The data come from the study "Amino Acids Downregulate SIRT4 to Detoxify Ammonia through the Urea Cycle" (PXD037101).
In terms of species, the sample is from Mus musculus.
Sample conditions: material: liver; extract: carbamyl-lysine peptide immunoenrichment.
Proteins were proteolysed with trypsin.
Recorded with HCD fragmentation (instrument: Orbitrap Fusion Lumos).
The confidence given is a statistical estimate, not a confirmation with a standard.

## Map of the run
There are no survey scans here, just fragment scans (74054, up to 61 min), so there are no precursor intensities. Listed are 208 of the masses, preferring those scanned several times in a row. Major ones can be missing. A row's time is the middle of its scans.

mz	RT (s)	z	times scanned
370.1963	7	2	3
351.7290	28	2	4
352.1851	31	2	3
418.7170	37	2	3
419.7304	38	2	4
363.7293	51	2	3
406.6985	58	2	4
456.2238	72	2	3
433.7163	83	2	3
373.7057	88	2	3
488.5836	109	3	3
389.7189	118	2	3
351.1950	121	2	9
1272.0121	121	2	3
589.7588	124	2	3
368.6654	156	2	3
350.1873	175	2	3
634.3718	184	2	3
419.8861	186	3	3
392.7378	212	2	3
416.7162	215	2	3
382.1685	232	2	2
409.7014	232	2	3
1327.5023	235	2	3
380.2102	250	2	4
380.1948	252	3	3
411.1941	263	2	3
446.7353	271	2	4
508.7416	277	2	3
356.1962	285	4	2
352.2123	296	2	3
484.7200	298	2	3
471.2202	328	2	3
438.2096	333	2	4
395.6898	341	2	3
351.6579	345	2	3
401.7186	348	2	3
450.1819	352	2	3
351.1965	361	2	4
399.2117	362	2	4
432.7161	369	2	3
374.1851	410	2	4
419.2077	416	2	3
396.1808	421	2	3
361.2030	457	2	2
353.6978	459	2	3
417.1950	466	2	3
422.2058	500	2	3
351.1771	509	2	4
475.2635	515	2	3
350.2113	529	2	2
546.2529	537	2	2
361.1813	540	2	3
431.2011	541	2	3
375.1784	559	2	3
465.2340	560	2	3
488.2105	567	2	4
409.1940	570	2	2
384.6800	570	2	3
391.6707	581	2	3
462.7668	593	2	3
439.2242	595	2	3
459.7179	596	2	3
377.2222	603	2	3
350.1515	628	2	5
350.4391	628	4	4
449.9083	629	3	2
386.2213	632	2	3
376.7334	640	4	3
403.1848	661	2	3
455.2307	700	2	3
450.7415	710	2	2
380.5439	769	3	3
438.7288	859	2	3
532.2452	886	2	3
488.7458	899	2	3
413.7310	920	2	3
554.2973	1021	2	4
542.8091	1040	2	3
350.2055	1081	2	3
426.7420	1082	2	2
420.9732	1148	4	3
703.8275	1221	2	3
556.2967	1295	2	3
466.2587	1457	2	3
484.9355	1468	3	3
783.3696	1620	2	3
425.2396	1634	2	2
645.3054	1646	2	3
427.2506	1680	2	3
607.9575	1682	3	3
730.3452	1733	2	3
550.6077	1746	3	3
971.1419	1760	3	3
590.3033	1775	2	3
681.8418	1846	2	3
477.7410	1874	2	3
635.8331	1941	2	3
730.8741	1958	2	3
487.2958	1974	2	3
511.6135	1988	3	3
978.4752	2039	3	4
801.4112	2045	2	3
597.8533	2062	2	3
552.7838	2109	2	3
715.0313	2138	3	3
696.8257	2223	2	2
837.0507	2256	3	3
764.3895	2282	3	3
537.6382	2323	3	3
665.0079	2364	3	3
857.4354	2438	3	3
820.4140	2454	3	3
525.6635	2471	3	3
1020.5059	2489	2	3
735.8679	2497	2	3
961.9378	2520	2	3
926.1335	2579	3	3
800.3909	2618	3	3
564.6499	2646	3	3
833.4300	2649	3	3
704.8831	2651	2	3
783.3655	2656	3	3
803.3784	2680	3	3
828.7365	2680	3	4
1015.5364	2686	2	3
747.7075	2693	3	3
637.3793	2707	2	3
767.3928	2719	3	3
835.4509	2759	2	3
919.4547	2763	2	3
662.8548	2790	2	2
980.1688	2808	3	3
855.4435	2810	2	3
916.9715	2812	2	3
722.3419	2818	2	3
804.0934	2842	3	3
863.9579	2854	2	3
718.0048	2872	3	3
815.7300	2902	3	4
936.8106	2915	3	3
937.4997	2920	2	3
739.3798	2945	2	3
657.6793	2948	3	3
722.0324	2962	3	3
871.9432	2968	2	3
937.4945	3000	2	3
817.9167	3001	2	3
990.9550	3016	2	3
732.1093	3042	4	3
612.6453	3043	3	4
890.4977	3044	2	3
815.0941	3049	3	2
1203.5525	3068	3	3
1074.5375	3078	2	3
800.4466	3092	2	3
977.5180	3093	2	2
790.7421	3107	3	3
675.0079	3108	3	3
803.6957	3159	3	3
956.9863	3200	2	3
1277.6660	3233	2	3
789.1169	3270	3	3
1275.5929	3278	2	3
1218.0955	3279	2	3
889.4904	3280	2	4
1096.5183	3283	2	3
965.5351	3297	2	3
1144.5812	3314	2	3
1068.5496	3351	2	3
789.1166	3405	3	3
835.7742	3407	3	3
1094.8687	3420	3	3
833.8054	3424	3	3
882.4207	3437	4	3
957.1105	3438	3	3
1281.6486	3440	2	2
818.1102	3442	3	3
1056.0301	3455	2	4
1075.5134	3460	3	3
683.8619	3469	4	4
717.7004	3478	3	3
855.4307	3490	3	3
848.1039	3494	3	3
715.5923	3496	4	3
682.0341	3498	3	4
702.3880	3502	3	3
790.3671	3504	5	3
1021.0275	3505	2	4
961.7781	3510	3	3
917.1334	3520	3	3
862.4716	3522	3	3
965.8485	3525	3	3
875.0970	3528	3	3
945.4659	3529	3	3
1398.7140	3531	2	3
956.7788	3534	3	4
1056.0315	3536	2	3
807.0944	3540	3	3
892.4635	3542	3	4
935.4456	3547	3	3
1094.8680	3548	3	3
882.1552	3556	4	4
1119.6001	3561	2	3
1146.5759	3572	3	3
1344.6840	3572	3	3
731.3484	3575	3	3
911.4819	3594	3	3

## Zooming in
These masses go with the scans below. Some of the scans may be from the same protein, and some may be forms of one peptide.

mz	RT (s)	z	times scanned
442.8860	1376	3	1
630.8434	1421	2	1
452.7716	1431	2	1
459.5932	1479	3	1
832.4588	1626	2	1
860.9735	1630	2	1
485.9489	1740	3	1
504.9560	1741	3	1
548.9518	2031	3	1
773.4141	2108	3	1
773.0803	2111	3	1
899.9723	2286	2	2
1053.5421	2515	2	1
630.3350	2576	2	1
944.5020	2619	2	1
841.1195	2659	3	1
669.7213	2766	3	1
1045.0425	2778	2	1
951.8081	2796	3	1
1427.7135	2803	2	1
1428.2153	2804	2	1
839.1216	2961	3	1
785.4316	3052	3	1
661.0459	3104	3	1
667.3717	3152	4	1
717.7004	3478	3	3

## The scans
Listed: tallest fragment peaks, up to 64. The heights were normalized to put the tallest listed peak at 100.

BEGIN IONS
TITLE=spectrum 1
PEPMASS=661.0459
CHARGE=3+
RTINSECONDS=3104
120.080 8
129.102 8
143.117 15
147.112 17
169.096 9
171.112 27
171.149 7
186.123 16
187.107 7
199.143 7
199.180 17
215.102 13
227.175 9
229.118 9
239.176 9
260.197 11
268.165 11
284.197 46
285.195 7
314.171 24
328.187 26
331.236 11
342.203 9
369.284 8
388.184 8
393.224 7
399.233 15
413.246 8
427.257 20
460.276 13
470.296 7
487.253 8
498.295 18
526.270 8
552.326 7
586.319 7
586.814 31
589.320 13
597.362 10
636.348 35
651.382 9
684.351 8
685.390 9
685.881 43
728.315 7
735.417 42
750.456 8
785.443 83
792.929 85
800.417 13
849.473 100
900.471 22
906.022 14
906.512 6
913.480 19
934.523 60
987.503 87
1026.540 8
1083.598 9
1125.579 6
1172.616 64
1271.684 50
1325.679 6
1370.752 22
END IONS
Marked peaks:
849.473,y15²⁺
987.503,y9
792.929,y14²⁺
785.443,y7
1172.616,y10
934.523,y17²⁺
1271.684,y11
284.197,b3
685.881,y12²⁺
735.417,y13²⁺
636.348,y11²⁺
586.814,y10²⁺
171.112,b2
328.187,LDV internal
314.171,DVV internal
1370.752,y12
900.471,y8
427.257,LDVV internal
199.180,IL-CO internal
147.112,y1
143.117,a2
906.022,y16²⁺
215.102,DV internal
460.276,y4
589.320,y5
331.236,y3
260.197,y2
227.175,IL internal
229.118,LD internal
342.203,ILD internal
129.102,y1-H2O
487.253,VK(cam)SD internal
388.184,K(cam)SD internal
199.143,VV internal
285.195,VK(cam) internal
171.149,VV-CO internal
187.107,DV-CO internal
393.224,y7²⁺
First choice: LGILDVVVK(cam)SDPVEEAIK
Match confidence: 90%

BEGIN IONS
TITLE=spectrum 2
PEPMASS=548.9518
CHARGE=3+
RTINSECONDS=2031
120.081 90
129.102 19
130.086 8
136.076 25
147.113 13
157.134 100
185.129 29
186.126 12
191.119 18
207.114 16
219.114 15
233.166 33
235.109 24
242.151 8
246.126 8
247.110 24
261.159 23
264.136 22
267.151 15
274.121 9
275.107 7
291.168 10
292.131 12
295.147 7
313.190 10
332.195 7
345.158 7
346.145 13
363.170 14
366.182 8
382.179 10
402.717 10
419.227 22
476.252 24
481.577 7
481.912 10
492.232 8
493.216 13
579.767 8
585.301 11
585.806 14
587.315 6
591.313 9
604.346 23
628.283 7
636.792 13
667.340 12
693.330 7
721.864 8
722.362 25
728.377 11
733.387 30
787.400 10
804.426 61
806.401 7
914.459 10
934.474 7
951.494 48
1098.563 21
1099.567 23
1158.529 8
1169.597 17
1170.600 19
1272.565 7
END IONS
Marked peaks:
157.134,a2
120.081,imm. F
804.426,y7
951.494,y8
733.387,y6
185.129,b2
722.362,y12-NH3²⁺
136.076,imm. Y
476.252,b4
235.109,YA internal
604.346,y5
1099.567,y9+i
261.159,y2
264.136,QY-CO internal
419.227,y4
1098.563,y9
129.102,y1-H2O
1170.600,y10+i
191.119,AF-CO internal
1169.597,y10
207.114,YA-CO internal
267.151,FF-CO internal
219.114,AF internal
363.170,QYA internal
585.806,y10²⁺+i
147.113,y1
292.131,QY internal
585.301,y10²⁺
402.717,y7²⁺
313.190,b3
382.179,YAF internal
787.400,y13²⁺
721.864,y12-H2O²⁺
130.086,y1-NH3
366.182,AFF internal
242.151,LQ internal
295.147,FF internal
934.474,y8-NH3
332.195,y3
587.315,y5-NH3
First choice: ALQYAFFAEK(cam)SANK
Match confidence: 90%

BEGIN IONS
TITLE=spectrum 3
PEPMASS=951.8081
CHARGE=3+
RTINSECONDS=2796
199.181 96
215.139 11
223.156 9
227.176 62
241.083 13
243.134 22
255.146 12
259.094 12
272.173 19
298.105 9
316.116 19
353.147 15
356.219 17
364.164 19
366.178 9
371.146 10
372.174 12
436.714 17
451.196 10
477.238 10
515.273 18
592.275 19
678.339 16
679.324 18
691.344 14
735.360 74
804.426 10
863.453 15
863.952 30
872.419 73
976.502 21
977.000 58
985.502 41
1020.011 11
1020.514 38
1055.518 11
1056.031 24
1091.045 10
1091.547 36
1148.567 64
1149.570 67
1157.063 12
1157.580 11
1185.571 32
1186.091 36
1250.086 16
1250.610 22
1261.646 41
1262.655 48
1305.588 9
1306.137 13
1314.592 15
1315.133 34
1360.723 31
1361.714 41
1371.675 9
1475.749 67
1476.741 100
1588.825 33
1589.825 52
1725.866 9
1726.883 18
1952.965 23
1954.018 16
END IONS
Marked peaks:
1476.741,y12+i
199.181,a2
735.360,y6
872.419,y7
1475.749,y12
1149.570,y9+i
1148.567,y9
227.176,b2
1589.825,y13+i
1262.655,y10+i
1261.646,y10
985.502,y8
1361.714,y11+i
1588.825,y13
1360.723,y11
863.952,y14²⁺+i
243.134,LE internal
976.502,y16²⁺
592.275,PEHID internal
316.116,EEG internal
272.173,y2
364.164,PEH internal
515.273,y4
356.219,b3
436.714,y7²⁺
678.339,y5
863.453,y14²⁺
691.344,PEHIDV internal
241.083,EE-H2O internal
255.146,y2-NH3
259.094,EE internal
1020.011,y17²⁺
215.139,LE-CO internal
451.196,SPEH internal
1091.045,y19²⁺
298.105,EEG-H2O internal
366.178,HID internal
First choice: ILEEGMAASPEHIDVIYLHGYGWPR
Match confidence: 99%

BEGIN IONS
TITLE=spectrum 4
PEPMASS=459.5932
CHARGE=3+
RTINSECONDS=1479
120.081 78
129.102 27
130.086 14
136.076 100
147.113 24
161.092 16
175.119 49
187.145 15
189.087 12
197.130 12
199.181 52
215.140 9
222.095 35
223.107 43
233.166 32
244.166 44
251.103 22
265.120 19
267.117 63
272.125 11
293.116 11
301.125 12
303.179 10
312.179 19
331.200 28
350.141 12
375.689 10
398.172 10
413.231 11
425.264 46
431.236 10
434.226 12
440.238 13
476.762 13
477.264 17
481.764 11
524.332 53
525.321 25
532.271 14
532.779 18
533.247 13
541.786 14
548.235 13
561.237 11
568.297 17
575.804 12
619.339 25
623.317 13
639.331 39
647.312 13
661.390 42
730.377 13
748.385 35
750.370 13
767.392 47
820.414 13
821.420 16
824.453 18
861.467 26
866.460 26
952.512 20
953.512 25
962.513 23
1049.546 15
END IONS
Marked peaks:
199.181,a2
748.385,y6
129.102,y1-H2O
861.467,y7
619.339,y5
147.113,y1
962.513,y8
1049.546,y9
130.086,y1-NH3
730.377,y6-H2O
434.226,y4
575.804,y10²⁺
481.764,y8²⁺
431.236,y7²⁺
First choice: IITSTLEK(cam)EASK
Match confidence: 75%
Not ruled out: none of these (confidence 25%)

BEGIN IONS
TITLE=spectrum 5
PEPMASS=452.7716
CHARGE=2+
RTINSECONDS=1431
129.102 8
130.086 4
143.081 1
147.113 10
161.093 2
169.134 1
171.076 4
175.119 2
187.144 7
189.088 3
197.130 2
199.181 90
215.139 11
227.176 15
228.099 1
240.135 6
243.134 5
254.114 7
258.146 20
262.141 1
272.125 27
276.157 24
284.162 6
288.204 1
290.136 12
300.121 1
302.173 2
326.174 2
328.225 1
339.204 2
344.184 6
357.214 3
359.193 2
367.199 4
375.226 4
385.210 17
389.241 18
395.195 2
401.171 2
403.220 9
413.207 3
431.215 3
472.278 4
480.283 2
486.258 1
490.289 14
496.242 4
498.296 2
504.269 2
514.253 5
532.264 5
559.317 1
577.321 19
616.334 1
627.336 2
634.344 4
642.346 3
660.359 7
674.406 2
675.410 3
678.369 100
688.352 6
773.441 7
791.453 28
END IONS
Marked peaks:
678.369,y6
199.181,a2
791.453,y7
272.125,TST-H2O internal
276.157,y2
258.146,y2-H2O
577.321,y5
389.241,y3
227.176,b2
490.289,y4
290.136,TST internal
215.139,IT internal
147.113,y1
403.220,ITST internal
129.102,y1-H2O
660.359,y6-H2O
187.144,IT-CO internal
773.441,y7-H2O
344.184,TLE internal
284.162,ITS-H2O internal
243.134,LE internal
130.086,y1-NH3
472.278,y4-H2O
171.076,TS-H2O internal
189.088,TS internal
431.215,STLE internal
197.130,IT-H2O internal
498.296,b5-H2O
326.174,TLE-H2O internal
161.093,TS-CO internal
302.173,ITS internal
328.225,b3
First choice: IITSTLEK
Match confidence: 99%

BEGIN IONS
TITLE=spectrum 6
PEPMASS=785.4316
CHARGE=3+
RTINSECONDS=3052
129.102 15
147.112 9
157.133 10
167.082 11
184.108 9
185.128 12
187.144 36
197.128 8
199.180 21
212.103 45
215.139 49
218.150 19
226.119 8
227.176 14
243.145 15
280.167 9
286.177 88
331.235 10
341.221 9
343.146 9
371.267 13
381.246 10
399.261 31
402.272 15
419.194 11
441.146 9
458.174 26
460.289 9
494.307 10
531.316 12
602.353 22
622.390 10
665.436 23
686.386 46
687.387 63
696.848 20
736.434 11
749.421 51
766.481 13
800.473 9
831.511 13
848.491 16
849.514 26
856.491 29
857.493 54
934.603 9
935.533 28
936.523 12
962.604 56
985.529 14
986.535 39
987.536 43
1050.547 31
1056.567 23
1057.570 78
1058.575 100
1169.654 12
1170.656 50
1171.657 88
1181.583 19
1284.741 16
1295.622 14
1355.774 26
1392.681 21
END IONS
Marked peaks:
962.604,b9
749.421,y7
1050.547,y10
935.533,y9
458.174,PNMD internal
849.514,b8
665.436,b6
602.353,y6
199.180,a2
1392.681,y13
696.848,y13²⁺
218.150,y2
1181.583,y11
848.491,y8
402.272,y4
129.102,y1-H2O
227.176,b2
1295.622,y12
831.511,b8-H2O
531.316,y5
419.194,FAEA internal
331.235,y3
934.603,a9
341.221,b3
147.112,y1
343.146,PNM internal
First choice: ILNKPVPSLPNMDSVFAEAIAK
Match confidence: 99%
Likely co-fragmented peptide: TIAIIAEGIPEALTR/2 at m/z 784.46, with b2 215.139, b3 286.177, b4 399.261, y4 460.289, y6 686.386, y8 856.491, y9 985.529, y10 1056.567, y11 1169.654

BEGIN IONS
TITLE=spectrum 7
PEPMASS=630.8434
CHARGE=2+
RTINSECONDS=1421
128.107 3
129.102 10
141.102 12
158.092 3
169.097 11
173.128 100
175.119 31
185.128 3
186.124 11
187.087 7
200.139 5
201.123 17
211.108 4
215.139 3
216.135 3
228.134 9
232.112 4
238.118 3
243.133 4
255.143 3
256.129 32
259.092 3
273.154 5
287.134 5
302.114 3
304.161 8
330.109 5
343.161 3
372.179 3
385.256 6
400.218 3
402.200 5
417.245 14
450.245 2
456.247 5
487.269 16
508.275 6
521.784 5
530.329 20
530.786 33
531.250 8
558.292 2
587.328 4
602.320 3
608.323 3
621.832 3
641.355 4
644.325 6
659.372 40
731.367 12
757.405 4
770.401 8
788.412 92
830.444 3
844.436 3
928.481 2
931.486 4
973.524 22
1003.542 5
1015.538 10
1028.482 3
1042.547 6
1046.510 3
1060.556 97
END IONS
Marked peaks:
173.128,a2
1060.556,y8
788.412,y6
659.372,y5
530.786,y8²⁺
175.119,y1
973.524,y7
530.329,y4
201.123,b2
487.269,y7²⁺
417.245,y3
770.401,y6-H2O
304.161,y2
1042.547,y8-H2O
402.200,SK(cam)E internal
456.247,b4-NH3
273.154,SK(cam) internal
521.784,y8-H2O²⁺
287.134,y2-NH3
243.133,EI internal
587.328,y9²⁺
641.355,y5-H2O
621.832,precursor-H2O²⁺
400.218,y3-NH3
158.092,y1-NH3
372.179,EEI internal
844.436,b7
602.320,b5
215.139,EI-CO internal
259.092,EE internal
255.143,SK(cam)-H2O internal
First choice: SISK(cam)EEILER
Match confidence: 75%
Not ruled out: none of these (confidence 25%)

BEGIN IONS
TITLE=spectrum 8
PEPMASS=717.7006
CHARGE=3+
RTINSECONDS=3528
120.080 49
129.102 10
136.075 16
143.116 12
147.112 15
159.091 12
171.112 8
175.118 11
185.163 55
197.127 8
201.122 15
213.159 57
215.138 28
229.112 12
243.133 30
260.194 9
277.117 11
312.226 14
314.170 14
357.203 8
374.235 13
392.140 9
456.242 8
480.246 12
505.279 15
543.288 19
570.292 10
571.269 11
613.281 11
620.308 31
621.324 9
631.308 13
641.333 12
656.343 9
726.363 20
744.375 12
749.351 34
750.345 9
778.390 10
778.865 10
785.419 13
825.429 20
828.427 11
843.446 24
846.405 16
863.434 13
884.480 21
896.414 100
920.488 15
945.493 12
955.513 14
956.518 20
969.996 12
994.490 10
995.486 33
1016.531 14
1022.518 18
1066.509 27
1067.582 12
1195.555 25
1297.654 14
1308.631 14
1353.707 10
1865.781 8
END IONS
Marked peaks:
896.414,y7
213.159,LV internal
185.163,LV-CO internal
120.080,imm. F
749.351,y6
995.486,y8
620.308,y5
243.133,b2
215.138,a2
1066.509,y9
1195.555,y10
843.446,b8
956.518,b9
825.429,b8-H2O
726.363,b7-H2O
147.112,y1
505.279,y4
201.122,LS internal
314.170,IEA internal
1308.631,y11
374.235,y3
143.116,AV-CO internal
1067.582,b10-H2O
744.375,b7
277.117,FE internal
613.281,b6-H2O
129.102,y1-H2O
260.194,y2
171.112,AV internal
First choice: ELSSVDLVIEAVFEDMNLK
Match confidence: 99%

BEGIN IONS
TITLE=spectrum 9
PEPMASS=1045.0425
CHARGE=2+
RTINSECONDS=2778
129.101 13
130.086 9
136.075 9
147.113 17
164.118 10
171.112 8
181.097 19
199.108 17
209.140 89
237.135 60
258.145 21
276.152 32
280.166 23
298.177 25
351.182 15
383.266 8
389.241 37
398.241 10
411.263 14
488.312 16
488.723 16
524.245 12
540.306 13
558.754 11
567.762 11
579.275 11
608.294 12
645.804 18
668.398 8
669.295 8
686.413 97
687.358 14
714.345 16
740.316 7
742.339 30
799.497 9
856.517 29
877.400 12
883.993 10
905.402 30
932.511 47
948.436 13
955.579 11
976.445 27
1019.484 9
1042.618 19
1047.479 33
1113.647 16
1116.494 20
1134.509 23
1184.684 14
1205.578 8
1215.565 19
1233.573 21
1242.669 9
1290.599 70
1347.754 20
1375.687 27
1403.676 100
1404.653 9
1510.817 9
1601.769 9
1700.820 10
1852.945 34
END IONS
Marked peaks:
1403.676,b14
686.413,y6
209.140,a2
1290.599,b13
237.135,b2
389.241,y3
1852.945,y18
1047.479,b10
276.152,y2
905.402,b8
742.339,b7
856.517,y8
1375.687,a14
976.445,b9
298.177,PTV internal
1134.509,b11
280.166,PTV-H2O internal
258.145,y2-H2O
1233.573,b12
1347.754,y13
1116.494,b11-H2O
1042.618,y10
181.097,PT-H2O internal
1215.565,b12-H2O
645.804,b13²⁺
199.108,PT internal
147.113,y1
714.345,a7
1113.647,y11
488.312,y4
351.182,b4
411.263,LPTV internal
1184.684,y12
129.101,y1-H2O
540.306,PTVLE internal
524.245,b10²⁺
877.400,a8
608.294,b12-H2O²⁺
579.275,b6
567.762,b11²⁺
955.579,y9
558.754,b11-H2O²⁺
1700.820,b17
1601.769,b16
1019.484,a10
136.075,imm. Y
1510.817,y14
799.497,y7
130.086,y1-NH3
1205.578,a12
171.112,GL internal
668.398,y6-H2O
First choice: HVGGPMYYAASVGLPTVLEK
Match confidence: 99%

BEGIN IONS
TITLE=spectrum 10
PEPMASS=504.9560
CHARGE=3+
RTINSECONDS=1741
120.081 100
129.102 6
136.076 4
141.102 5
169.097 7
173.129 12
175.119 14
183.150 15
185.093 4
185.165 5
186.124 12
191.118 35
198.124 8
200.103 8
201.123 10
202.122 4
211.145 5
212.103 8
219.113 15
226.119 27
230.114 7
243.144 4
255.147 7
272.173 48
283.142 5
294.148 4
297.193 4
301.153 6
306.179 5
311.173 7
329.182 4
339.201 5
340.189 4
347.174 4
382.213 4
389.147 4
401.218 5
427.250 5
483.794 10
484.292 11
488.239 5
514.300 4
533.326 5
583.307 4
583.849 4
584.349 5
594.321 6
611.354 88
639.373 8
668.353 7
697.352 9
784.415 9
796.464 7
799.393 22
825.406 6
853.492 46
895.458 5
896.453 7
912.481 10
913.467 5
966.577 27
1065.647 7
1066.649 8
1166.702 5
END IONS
Marked peaks:
120.081,imm. F
611.354,y5
272.173,y2
853.492,y7
191.118,a2
966.577,y8
219.113,b2
183.150,PI-CO internal
175.119,y1
173.129,TV-CO internal
484.292,y8²⁺+i
483.794,y8²⁺
201.123,TV internal
212.103,QT-H2O internal
639.373,y11-NH3²⁺
200.103,AQ internal
1066.649,y9+i
796.464,y6
311.173,QTV-H2O internal
1065.647,y9
230.114,QT internal
255.147,y2-NH3
594.321,y5-NH3
301.153,AQT internal
401.218,y3
211.145,PI internal
306.179,y5²⁺
427.250,y7²⁺
533.326,y9²⁺
584.349,y10²⁺+i
283.142,AQT-H2O internal
1166.702,y10
347.174,b3
340.189,PIE internal
514.300,y4
329.182,QTV internal
583.849,y10²⁺
First choice: FAQTVIGK(cam)PIEPR
Match confidence: 90%

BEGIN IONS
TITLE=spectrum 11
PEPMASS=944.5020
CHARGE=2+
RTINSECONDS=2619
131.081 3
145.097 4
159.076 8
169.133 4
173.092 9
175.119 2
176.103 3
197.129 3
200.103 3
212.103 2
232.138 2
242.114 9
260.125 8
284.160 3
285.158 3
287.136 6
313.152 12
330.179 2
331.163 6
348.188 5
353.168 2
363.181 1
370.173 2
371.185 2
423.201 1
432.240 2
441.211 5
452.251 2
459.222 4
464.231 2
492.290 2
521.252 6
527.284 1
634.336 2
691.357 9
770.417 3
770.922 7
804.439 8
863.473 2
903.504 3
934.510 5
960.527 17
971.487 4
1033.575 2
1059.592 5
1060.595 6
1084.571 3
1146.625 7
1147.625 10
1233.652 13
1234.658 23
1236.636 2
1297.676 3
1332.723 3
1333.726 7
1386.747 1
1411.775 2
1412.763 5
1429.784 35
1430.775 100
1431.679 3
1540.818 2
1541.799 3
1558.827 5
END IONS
Marked peaks:
1429.784,y15
960.527,y10
1233.652,y13
313.152,b4-H2O
1147.625,y12+i
173.092,b2
691.357,y7
242.114,b3-H2O
804.439,y8
159.076,AS internal
260.125,b3
770.922,y16-NH3²⁺
1146.625,y12
287.136,SAQ internal
1060.595,y11+i
521.252,y5
331.163,b4
1412.763,y15-NH3
1059.592,y11
441.211,b5-H2O
145.097,a2
459.222,b5
169.133,PV-CO internal
1332.723,y14
131.081,AS-CO internal
1084.571,b12
197.129,PV internal
200.103,AQ internal
284.160,PVS internal
770.417,y16-H2O²⁺
903.504,y9
634.336,y6
1236.636,b14-H2O
232.138,y2
464.231,y4
175.119,y1
1540.818,y16-NH3
1411.775,y15-H2O
527.284,PVSSVG internal
363.181,y3
First choice: TASAQPVSSVGVLGLGTMGR
Match confidence: 99%

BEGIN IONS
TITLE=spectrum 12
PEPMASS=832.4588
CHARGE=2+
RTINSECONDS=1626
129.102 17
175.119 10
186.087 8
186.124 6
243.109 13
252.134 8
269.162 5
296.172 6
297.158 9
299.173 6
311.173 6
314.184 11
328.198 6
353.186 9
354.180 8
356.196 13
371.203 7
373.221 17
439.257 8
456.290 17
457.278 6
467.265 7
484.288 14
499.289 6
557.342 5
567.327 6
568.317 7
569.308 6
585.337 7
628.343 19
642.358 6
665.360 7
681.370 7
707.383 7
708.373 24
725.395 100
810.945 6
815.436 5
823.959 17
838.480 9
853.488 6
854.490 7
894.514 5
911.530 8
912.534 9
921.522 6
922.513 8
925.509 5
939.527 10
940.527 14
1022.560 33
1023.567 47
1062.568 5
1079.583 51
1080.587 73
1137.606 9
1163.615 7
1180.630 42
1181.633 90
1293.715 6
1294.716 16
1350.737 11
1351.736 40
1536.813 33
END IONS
Marked peaks:
725.395,y7
1079.583,y11
1180.630,y12
1022.560,y10
708.373,y7-NH3
628.343,y6
823.959,precursor-NH3²⁺
373.221,y3
484.288,b5
356.196,y3-NH3
243.109,GQG internal
1350.737,y14
314.184,b3
175.119,y1
939.527,b10
838.480,y8
297.158,b3-NH3
186.087,GQ internal
354.180,b4-NH3
911.530,a10
252.134,PPG internal
1163.615,y12-NH3
568.317,b6-NH3
371.203,b4
707.383,y7-H2O
467.265,b5-NH3
585.337,b6
567.327,b12²⁺
186.124,b2
296.172,b3-H2O
921.522,b10-H2O
299.173,QGL internal
642.358,b7
1293.715,y13
1062.568,y11-NH3
925.509,y9
557.342,a6
First choice: KGQGLTGPSLPPGTPTR
Match confidence: 99%

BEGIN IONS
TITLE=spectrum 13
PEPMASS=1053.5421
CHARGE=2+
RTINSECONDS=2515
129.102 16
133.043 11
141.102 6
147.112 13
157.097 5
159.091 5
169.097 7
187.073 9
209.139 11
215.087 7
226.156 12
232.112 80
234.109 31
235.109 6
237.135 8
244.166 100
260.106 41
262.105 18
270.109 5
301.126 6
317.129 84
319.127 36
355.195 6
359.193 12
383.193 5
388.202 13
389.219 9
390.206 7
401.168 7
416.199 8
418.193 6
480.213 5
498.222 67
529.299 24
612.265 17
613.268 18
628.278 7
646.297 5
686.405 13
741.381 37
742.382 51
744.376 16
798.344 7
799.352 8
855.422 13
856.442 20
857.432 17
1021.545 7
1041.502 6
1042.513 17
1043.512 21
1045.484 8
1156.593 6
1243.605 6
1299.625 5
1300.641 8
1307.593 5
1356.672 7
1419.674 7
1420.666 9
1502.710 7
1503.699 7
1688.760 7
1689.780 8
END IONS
Marked peaks: none made
First choice: none found

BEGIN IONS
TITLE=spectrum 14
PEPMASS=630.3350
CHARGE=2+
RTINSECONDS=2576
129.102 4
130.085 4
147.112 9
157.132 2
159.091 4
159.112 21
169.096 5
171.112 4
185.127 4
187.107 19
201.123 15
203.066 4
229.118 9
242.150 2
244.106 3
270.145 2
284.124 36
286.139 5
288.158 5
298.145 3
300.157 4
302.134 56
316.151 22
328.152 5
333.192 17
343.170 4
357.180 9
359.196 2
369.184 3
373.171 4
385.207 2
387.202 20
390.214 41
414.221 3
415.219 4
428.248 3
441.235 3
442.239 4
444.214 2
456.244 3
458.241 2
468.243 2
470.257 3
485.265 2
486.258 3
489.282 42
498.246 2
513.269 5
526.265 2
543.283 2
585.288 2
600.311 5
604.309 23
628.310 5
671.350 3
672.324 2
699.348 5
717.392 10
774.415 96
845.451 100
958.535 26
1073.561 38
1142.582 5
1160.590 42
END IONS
Marked peaks:
845.451,y8
774.415,y7
302.134,b3
489.282,y4
1160.590,y11
390.214,y3
1073.561,y10
284.124,b3-H2O
958.535,y9
604.309,y5
316.151,SDL internal
159.112,a2
187.107,b2
333.192,y2
201.123,DL-CO internal
717.392,y6
229.118,DL internal
147.112,y1
286.139,GLD internal
1142.582,y11-H2O
169.096,b2-H2O
185.127,LA internal
415.219,b4
203.066,SD internal
171.112,GL internal
159.091,imm. W
130.085,y1-NH3
300.157,DLA internal
129.102,y1-H2O
486.258,b5
244.106,GW internal
414.221,y8-H2O²⁺
385.207,GLDV internal
468.243,b5-H2O
157.132,LA-CO internal
242.150,LAG internal
543.283,b6
359.196,y6²⁺
First choice: VSDLAGLDVGWK
Match confidence: 99%

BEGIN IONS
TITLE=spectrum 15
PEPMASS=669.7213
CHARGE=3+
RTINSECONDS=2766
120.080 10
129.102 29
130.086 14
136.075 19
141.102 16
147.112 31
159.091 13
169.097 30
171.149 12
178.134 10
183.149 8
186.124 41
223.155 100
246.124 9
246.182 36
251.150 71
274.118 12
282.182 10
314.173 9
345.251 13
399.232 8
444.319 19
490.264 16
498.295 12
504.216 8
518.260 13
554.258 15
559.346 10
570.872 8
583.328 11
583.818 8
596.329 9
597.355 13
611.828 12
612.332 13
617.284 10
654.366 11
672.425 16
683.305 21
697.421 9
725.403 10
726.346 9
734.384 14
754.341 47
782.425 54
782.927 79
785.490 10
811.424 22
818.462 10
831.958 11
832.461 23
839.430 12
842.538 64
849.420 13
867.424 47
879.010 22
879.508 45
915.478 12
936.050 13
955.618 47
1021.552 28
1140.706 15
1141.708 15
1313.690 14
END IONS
Marked peaks:
223.155,a2
782.927,b14²⁺+i
251.150,b2
842.538,y8
782.425,b14²⁺
955.618,y9
867.424,b8
754.341,b7
879.508,y16²⁺+i
246.182,y2
147.112,y1
129.102,y1-H2O
879.010,y16²⁺
683.305,b6
444.319,y4
672.425,y6
554.258,b5
130.086,y1-NH3
518.260,b9-NH3²⁺
345.251,y3
612.332,b11²⁺+i
849.420,b8-H2O
611.828,b11²⁺
839.430,a8
831.958,b15²⁺
559.346,y5
726.346,a7
314.173,EAL internal
570.872,y10²⁺
First choice: HISTDEALK(cam)LGILDVVVK
Match confidence: 90%

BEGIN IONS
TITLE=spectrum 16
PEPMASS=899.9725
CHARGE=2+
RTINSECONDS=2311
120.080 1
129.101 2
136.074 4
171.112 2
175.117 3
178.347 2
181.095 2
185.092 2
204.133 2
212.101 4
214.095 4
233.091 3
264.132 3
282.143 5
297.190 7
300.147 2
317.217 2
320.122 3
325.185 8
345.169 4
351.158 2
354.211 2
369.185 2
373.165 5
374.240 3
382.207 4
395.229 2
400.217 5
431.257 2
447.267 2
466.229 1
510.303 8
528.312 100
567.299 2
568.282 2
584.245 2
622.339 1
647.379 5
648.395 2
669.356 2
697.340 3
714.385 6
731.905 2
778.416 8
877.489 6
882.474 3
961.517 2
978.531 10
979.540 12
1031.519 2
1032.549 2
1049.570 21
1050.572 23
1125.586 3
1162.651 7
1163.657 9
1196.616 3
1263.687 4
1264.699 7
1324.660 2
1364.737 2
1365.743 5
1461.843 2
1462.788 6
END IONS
Marked peaks:
1050.572,y9+i
1049.570,y9
979.540,y8+i
978.531,y8
1163.657,y10+i
778.416,y6
1162.651,y10
877.489,y7
647.379,y5
136.074,imm. Y
1263.687,y11
233.091,b2-H2O
175.117,y1
320.122,b3-H2O
447.267,y3
1032.549,y9-NH3
1364.737,y12
961.517,y8-NH3
First choice: YSSPTTIATVMSLSK(cam)R
Match confidence: 75%
Not ruled out: none of these (confidence 25%)

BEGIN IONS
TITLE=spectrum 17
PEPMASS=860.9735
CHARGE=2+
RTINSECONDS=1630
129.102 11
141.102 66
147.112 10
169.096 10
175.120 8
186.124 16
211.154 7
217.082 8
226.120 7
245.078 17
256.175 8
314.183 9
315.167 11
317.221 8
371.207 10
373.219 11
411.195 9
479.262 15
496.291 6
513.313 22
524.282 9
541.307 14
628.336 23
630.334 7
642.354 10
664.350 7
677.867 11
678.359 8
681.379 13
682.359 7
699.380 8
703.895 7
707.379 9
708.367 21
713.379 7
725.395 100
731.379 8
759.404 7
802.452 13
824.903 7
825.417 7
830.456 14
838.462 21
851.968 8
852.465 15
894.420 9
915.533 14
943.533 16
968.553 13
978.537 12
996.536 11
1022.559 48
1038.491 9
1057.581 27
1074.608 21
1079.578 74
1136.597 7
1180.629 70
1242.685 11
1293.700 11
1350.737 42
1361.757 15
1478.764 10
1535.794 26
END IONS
Relative to scan 12, this peptide measures about 57.03 Da heavier. Shared peaks include that scan's y6, y7, y8, y10, y11, y12, y13 and y14. Shifted by that mass: that scan's b3 to 371.207, b5 to 541.307, b6 to 642.354, b7 to 699.380, b10 to 996.536.
Marked peaks:
725.395,y7
1079.578,y11
1180.629,y12
1022.559,y10
1350.737,y14
1535.794,y16
628.336,y6
513.313,a5
708.367,y7-NH3
838.462,y8
852.465,precursor-NH3²⁺
541.307,b5
681.379,b7-H2O
968.553,a10
978.537,b10-H2O
996.536,b10
1293.700,y13
373.219,y3
642.354,b6
371.207,b3
524.282,b5-NH3
707.379,y7-H2O
411.195,b4-NH3
851.968,precursor-H2O²⁺
731.379,y15-NH3²⁺
175.120,y1
699.380,b7
226.120,b2-NH3
759.404,y16-H2O²⁺
682.359,b7-NH3
First choice: K(cam)GQGLTGPSLPPGTPTR
Match confidence: 60%
Not ruled out: (cam)-KGQGLTGPSLPPGTPTR (confidence 15%); none of these (confidence 25%)
Positional isomers that this scan does not fully resolve.

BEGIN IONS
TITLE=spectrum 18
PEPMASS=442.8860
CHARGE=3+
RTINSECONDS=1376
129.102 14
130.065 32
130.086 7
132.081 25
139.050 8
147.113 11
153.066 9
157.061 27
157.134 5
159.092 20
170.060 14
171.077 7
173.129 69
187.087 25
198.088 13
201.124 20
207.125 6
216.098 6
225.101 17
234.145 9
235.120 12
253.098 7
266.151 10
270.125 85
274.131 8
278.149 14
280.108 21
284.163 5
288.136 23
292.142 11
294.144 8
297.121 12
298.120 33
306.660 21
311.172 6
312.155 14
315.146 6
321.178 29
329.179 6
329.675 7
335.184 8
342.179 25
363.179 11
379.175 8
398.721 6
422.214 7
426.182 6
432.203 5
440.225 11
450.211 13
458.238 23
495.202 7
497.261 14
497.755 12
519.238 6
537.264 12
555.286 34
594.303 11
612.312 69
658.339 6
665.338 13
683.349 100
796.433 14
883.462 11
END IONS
Marked peaks:
683.349,y7
612.312,y6
173.129,SL-CO internal
555.286,y5
298.120,b2-H2O
321.178,y3
342.179,y7²⁺
288.136,a2
458.238,y4
306.660,y6²⁺
159.092,imm. W
201.124,SL internal
225.101,HS internal
796.433,y8
129.102,y1-H2O
278.149,y5²⁺
497.261,y10-H2O²⁺
198.088,QS-H2O internal
665.338,y7-H2O
497.755,y10-NH3²⁺
235.120,PH internal
147.113,y1
292.142,GPH internal
440.225,y4-H2O
883.462,y9
594.303,y6-H2O
363.179,AGPH internal
234.145,y2
379.175,GPHS internal
130.086,y1-NH3
398.721,y8²⁺
426.182,b3-H2O
315.146,WQ internal
207.125,PH-CO internal
216.098,QS internal
First choice: EWQSLAGPHSSK
Match confidence: 99%

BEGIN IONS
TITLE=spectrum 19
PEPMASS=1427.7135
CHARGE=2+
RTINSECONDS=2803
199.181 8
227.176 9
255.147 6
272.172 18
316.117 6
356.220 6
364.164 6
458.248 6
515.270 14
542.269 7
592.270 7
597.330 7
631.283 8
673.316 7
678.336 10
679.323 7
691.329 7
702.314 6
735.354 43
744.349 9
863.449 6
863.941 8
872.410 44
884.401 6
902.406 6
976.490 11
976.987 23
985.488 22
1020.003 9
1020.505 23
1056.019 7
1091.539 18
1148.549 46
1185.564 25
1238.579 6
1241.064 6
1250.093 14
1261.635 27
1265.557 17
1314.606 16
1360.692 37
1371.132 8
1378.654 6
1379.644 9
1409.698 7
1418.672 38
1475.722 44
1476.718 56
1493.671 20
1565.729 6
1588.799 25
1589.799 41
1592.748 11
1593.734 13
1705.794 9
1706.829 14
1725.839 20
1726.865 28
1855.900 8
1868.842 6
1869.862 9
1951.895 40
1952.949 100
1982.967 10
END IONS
Marked peaks:
1476.718,y12+i
1148.549,y9
872.410,y7
1475.722,y12
735.354,y6
1589.799,y13+i
1418.672,precursor-NH3²⁺
1360.692,y11
1261.635,y10
1588.799,y13
976.987,y16²⁺+i
1020.505,y17²⁺+i
985.488,y8
1725.839,y14
1493.671,b14
272.172,y2
1265.557,b12
515.270,y4
976.490,y16²⁺
1592.748,b15
678.336,y5
744.349,b7
227.176,b2
1020.003,y17²⁺
199.181,a2
673.316,b6
592.270,PEHID internal
542.269,b5
1378.654,b13
902.406,b9
1241.064,y22-NH3²⁺
255.147,y2-NH3
356.220,b3
863.449,y14²⁺
458.248,y3
884.401,b9-H2O
First choice: ILEEGMAASPEHIDVIYLHGYGWPR via the M+1 peak
Match confidence: 99%

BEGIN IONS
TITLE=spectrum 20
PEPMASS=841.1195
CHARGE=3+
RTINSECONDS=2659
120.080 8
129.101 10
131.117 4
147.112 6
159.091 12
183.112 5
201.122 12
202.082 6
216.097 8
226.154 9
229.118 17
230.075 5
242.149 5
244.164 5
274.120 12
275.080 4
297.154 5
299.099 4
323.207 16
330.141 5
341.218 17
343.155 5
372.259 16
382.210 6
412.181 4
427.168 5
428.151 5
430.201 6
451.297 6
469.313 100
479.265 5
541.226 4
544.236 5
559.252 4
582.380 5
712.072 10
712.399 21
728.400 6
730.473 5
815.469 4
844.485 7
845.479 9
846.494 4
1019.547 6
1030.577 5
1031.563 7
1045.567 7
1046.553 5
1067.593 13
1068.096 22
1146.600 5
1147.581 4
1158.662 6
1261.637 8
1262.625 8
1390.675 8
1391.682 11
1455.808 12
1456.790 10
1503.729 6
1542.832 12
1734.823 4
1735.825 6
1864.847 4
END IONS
Marked peaks:
1068.096,y20²⁺+i
1067.593,y20²⁺
274.120,b2
1542.832,y14
1455.808,y13
129.101,y1-H2O
1045.567,y9
728.400,y13²⁺
147.112,y1
815.469,y7
First choice: LC(cam)NPPVNAISPTVITEVRN(deam)GLQK
Match confidence: 75%
Not ruled out: LC(cam)NPPVNAISPTVITEVRNGLQ(deam)K (confidence 10%); none of these (confidence 15%)
Positional isomers that this scan does not fully resolve.

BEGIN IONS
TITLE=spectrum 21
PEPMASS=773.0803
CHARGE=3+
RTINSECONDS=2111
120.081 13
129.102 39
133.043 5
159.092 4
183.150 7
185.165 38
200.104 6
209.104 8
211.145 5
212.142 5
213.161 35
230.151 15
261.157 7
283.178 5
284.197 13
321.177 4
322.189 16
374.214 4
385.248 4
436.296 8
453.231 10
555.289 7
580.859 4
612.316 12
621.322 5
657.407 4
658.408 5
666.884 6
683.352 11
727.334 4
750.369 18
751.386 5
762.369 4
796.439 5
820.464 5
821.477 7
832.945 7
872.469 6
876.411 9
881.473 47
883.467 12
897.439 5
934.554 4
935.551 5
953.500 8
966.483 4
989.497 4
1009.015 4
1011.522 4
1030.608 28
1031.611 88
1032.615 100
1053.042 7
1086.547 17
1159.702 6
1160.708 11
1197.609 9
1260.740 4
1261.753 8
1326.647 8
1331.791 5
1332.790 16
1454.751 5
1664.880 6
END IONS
Against scan 18, the neutral mass is about 990.58 Da heavier. Recurring here: that scan's y3, y5, y6, y7, y8 and y9.
Marked peaks:
881.473,y16²⁺
129.102,y1-H2O
185.165,a2
213.161,b2
284.197,b3
883.467,y9
612.316,y6
683.352,y7
1197.609,y11
1326.647,y12
436.296,PPLK internal
953.500,y18²⁺
832.945,y15²⁺
1053.042,y20²⁺
555.289,y5
872.469,y16-H2O²⁺
1664.880,y15
1454.751,y13
796.439,y8
1009.015,y19-NH3²⁺
321.177,y3
1011.522,y10
159.092,imm. W
First choice: LVAQGSPPLKEWQSLAGPHSSK
Match confidence: 99%
Likely co-fragmented peptide: AHIMPAEFSSC(cam)PLNSDEAVNK/3 at m/z 773.03, with b2 209.104, y2 261.157, b3 322.189, b4 453.231, b6 621.322, b7 750.369, y7 762.369, y8 876.411, b8 897.439, y9 989.497, y10 1086.547

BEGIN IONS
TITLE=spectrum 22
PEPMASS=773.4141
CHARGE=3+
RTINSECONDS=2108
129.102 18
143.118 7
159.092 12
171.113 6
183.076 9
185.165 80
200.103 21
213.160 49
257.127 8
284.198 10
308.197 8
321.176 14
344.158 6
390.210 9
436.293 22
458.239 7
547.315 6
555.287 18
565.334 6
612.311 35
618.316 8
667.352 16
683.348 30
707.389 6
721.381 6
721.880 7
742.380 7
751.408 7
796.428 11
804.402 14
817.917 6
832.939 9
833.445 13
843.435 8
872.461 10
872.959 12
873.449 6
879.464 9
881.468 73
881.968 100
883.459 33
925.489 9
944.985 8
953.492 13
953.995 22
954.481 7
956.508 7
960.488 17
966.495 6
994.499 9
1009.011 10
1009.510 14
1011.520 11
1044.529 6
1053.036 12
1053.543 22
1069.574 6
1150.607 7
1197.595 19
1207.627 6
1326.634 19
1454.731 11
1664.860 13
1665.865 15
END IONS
Marked peaks:
881.968,b17²⁺
185.165,a2
881.468,y16²⁺
213.160,b2
612.311,y6
883.459,y9
683.348,y7
953.995,y18²⁺+i
1053.543,y20²⁺+i
436.293,PPLK internal
200.103,AQ internal
1197.595,y11
1326.634,y12
555.287,y5
129.102,y1-H2O
1665.865,y15+i
1009.510,y19-NH3²⁺+i
321.176,y3
953.492,y18²⁺
833.445,y15²⁺+i
1664.860,y15
872.959,b17-H2O²⁺
159.092,imm. W
1053.036,y20²⁺
1454.731,y13
796.428,y8
1011.520,y10
284.198,b3
872.461,y16-H2O²⁺
1009.011,y19-NH3²⁺
832.939,y15²⁺
994.499,y10-NH3
390.210,y8-NH3²⁺
308.197,PPL internal
944.985,y18-NH3²⁺
458.239,y4
143.118,VA-CO internal
751.408,PPLKEW internal
1044.529,y20-NH3²⁺
565.334,PPLKE internal
171.113,VA internal
344.158,AQGS internal
873.449,b17-NH3²⁺
First choice: LVAQGSPPLKEWQSLAGPHSSK via the M+1 peak
Match confidence: 98%

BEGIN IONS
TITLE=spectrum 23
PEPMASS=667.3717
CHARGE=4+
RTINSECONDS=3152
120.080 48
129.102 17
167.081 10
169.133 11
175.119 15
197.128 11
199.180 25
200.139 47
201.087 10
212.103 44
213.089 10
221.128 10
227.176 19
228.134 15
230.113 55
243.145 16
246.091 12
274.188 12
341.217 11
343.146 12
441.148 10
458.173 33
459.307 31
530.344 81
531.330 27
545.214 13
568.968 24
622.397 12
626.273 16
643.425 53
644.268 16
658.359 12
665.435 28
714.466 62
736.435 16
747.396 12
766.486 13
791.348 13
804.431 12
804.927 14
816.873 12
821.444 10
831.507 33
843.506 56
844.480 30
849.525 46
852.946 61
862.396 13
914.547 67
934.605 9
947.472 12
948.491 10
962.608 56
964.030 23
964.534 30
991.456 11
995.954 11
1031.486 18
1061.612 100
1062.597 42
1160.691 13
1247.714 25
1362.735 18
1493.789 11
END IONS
Against scan 6, this peptide measures about 312.18 Da heavier. Recurring here: that scan's b2, b3, b6, b8 and b9. Shifted by that mass: scan 6's y1 to 459.307 (y3 here), y2 to 530.344 (y4 here), y3 to 643.425 (y5 here), y4 to 714.466 (y6 here), y5 to 843.506 (y7 here).
Marked peaks:
1061.612,y9
530.344,y4
914.547,y8
714.466,y6
852.946,y15²⁺
843.506,y7
962.608,b9
643.425,y5
120.080,imm. F
200.139,LN-CO internal
849.525,b8
212.103,PN internal
458.173,PNMD internal
831.507,b8-H2O
459.307,y3
665.435,b6
199.180,a2
1247.714,y11
568.968,y15³⁺
227.176,b2
1362.735,y12
243.145,NK internal
175.119,y1
228.134,LN internal
1160.691,y10
747.396,y13²⁺
274.188,y2
343.146,PNM internal
246.091,NM internal
341.217,b3
169.133,PV-CO internal
1493.789,y13
197.128,PV internal
201.087,AE internal
First choice: ILNKPVPSLPNMDSVFAEAIAK(cam)VR
Match confidence: 90%

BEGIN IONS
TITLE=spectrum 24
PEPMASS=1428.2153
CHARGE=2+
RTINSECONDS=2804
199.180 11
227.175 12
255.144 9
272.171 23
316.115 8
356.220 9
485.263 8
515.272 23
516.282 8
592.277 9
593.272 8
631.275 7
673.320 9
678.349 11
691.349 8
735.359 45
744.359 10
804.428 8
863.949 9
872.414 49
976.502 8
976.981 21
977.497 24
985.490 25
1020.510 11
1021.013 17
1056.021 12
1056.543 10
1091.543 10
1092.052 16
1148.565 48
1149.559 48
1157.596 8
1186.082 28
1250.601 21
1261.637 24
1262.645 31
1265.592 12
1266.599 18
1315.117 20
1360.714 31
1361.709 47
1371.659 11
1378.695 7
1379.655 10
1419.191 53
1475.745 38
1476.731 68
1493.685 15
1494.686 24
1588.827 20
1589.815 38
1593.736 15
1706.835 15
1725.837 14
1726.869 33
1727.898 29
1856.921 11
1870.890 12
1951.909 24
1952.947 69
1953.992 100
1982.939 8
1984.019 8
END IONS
Marked peaks:
872.414,y7
1148.565,y9
1149.559,y9+i
1361.709,y11+i
735.359,y6
1475.745,y12
1360.714,y11
1262.645,y10+i
985.490,y8
1494.686,b14+i
1261.637,y10
272.171,y2
515.272,y4
1588.827,y13
1266.599,b12+i
1493.685,b14
1265.592,b12
227.175,b2
199.180,a2
744.359,b7
673.320,b6
255.144,y2-NH3
356.220,b3
316.115,EEG internal
485.263,b4
976.502,y16²⁺
First choice: ILEEGMAASPEHIDVIYLHGYGWPR via the M+2 peak
Match confidence: 99%

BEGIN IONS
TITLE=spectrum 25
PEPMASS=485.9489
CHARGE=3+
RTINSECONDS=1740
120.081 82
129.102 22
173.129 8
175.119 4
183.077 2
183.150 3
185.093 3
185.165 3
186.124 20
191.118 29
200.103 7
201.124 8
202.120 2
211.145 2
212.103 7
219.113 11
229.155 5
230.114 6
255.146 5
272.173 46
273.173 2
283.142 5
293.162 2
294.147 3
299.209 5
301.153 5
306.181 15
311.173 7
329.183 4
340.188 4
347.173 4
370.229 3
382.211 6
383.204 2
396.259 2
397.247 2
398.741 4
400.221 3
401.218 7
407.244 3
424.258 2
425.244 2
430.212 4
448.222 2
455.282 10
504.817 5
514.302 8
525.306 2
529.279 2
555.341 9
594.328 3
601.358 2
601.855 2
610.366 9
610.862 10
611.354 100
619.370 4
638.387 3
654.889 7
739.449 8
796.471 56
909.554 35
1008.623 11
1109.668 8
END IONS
Relative to scan 10, the neutral mass is about 57.02 Da lighter. Recurring here: scan 10's b2, b3, y1, y2, y3, y4, y5 and y5²⁺. Shifted by that mass, divided by the ion's charge: scan 10's y6 to 739.449, y7 to 796.471, y7²⁺ to 398.741, y8 to 909.554, y8²⁺ to 455.282.
Marked peaks:
611.354,y5
120.081,imm. F
796.471,y7
272.173,y2
909.554,y8
191.118,a2
186.124,GK internal
306.181,y5²⁺
219.113,b2
1008.623,y9
610.862,y11-NH3²⁺
455.282,y8²⁺
555.341,y10²⁺
610.366,y11-H2O²⁺
173.129,TV-CO internal
201.124,TV internal
514.302,y4
739.449,y6
1109.668,y10
401.218,y3
311.173,QTV-H2O internal
654.889,y12²⁺
212.103,QT-H2O internal
200.103,AQ internal
230.114,QT internal
283.142,AQT-H2O internal
301.153,AQT internal
299.209,IGK internal
255.146,y2-NH3
504.817,y9²⁺
329.183,QTV internal
175.119,y1
398.741,y7²⁺
619.370,y11²⁺
340.188,PIE internal
347.173,b3
430.212,b4-H2O
183.150,PI-CO internal
594.328,y5-NH3
370.229,y6²⁺
400.221,AQTV internal
448.222,b4
529.279,b5-H2O
383.204,y3-H2O
396.259,IGKP internal
202.120,QT-CO internal
211.145,PI internal
First choice: FAQTVIGKPIEPR
Match confidence: 99%

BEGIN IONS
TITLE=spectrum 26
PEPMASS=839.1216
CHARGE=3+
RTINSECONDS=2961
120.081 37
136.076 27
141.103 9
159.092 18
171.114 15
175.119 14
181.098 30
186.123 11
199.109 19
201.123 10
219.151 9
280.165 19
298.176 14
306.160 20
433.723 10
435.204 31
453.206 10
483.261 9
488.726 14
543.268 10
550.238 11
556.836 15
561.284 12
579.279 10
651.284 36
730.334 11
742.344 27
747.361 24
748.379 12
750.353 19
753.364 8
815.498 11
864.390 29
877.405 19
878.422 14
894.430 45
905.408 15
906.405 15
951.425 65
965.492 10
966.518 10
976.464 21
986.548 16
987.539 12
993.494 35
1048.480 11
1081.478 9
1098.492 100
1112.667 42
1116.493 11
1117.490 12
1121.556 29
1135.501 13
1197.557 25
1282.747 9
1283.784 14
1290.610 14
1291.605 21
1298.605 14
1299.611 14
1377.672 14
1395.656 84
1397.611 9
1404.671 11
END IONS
Marked peaks:
1112.667,y9
136.076,imm. Y
742.344,b7
1291.605,b13+i
906.405,b8+i
556.836,y9²⁺
905.408,b8
488.726,b9²⁺
1290.610,b13
1117.490,b11-H2O+i
815.498,y6
186.123,y3-NH3²⁺
1116.493,b11-H2O
453.206,b8²⁺
579.279,b6
First choice: HVGGPMYYAASVGLPTVLEK(cam)LQK
Match confidence: 35%
Not ruled out: none of these (confidence 65%)

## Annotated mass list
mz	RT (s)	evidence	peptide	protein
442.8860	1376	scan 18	EWQSLAGPHSSK	Ehhadh
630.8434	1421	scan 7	SISK(cam)EEILER (uncertain)	Ehhadh, if the peptide is right
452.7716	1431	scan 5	IITSTLEK	Ehhadh
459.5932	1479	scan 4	IITSTLEK(cam)EASK (uncertain)	Ehhadh, if the peptide is right
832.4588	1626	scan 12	KGQGLTGPSLPPGTPTR	Ehhadh
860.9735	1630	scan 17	K(cam)GQGLTGPSLPPGTPTR (uncertain)	Ehhadh, if the peptide is right
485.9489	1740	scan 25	FAQTVIGKPIEPR	Ehhadh
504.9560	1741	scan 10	FAQTVIGK(cam)PIEPR	Ehhadh
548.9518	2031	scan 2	ALQYAFFAEK(cam)SANK	Ehhadh
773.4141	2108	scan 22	LVAQGSPPLKEWQSLAGPHSSK via the M+1 peak	Ehhadh
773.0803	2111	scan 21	LVAQGSPPLKEWQSLAGPHSSK	Ehhadh
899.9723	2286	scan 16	YSSPTTIATVMSLSK(cam)R (uncertain)	Ehhadh, if the peptide is right
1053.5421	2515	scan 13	not assigned	-
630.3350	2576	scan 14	VSDLAGLDVGWK	Ehhadh
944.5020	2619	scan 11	TASAQPVSSVGVLGLGTMGR	Ehhadh
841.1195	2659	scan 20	LC(cam)NPPVNAISPTVITEVRN(deam)GLQK (site uncertain)	Ehhadh
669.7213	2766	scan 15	HISTDEALK(cam)LGILDVVVK	Ehhadh
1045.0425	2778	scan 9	HVGGPMYYAASVGLPTVLEK	Ehhadh
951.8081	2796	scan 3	ILEEGMAASPEHIDVIYLHGYGWPR	Ehhadh
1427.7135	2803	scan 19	ILEEGMAASPEHIDVIYLHGYGWPR via the M+1 peak	Ehhadh
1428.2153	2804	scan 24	ILEEGMAASPEHIDVIYLHGYGWPR via the M+2 peak	Ehhadh
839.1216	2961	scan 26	HVGGPMYYAASVGLPTVLEK(cam)LQK (only a guess)	Ehhadh, if the peptide is right
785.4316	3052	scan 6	ILNKPVPSLPNMDSVFAEAIAK	Ehhadh
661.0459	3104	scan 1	LGILDVVVK(cam)SDPVEEAIK	Ehhadh
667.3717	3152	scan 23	ILNKPVPSLPNMDSVFAEAIAK(cam)VR	Ehhadh
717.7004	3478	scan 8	ELSSVDLVIEAVFEDMNLK	Ehhadh

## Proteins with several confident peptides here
- Scans 1, 2, 3, 5, 6, 8, 9, 10, 11, 12, 14, 15, 18, 19, 20, 21, 22, 23, 24 and 25: 16 peptides of Peroxisomal bifunctional enzyme (Ehhadh, Q9DBM2). These scans cover residues 16-38, 155-194, 196-219, 265-278, 289-308, 337-344, 366-384, 516-527, 530-546, 629-673 and 696-717 of its 718 residues. Scans 4, 7, 16, 17 and 26 may belong here too.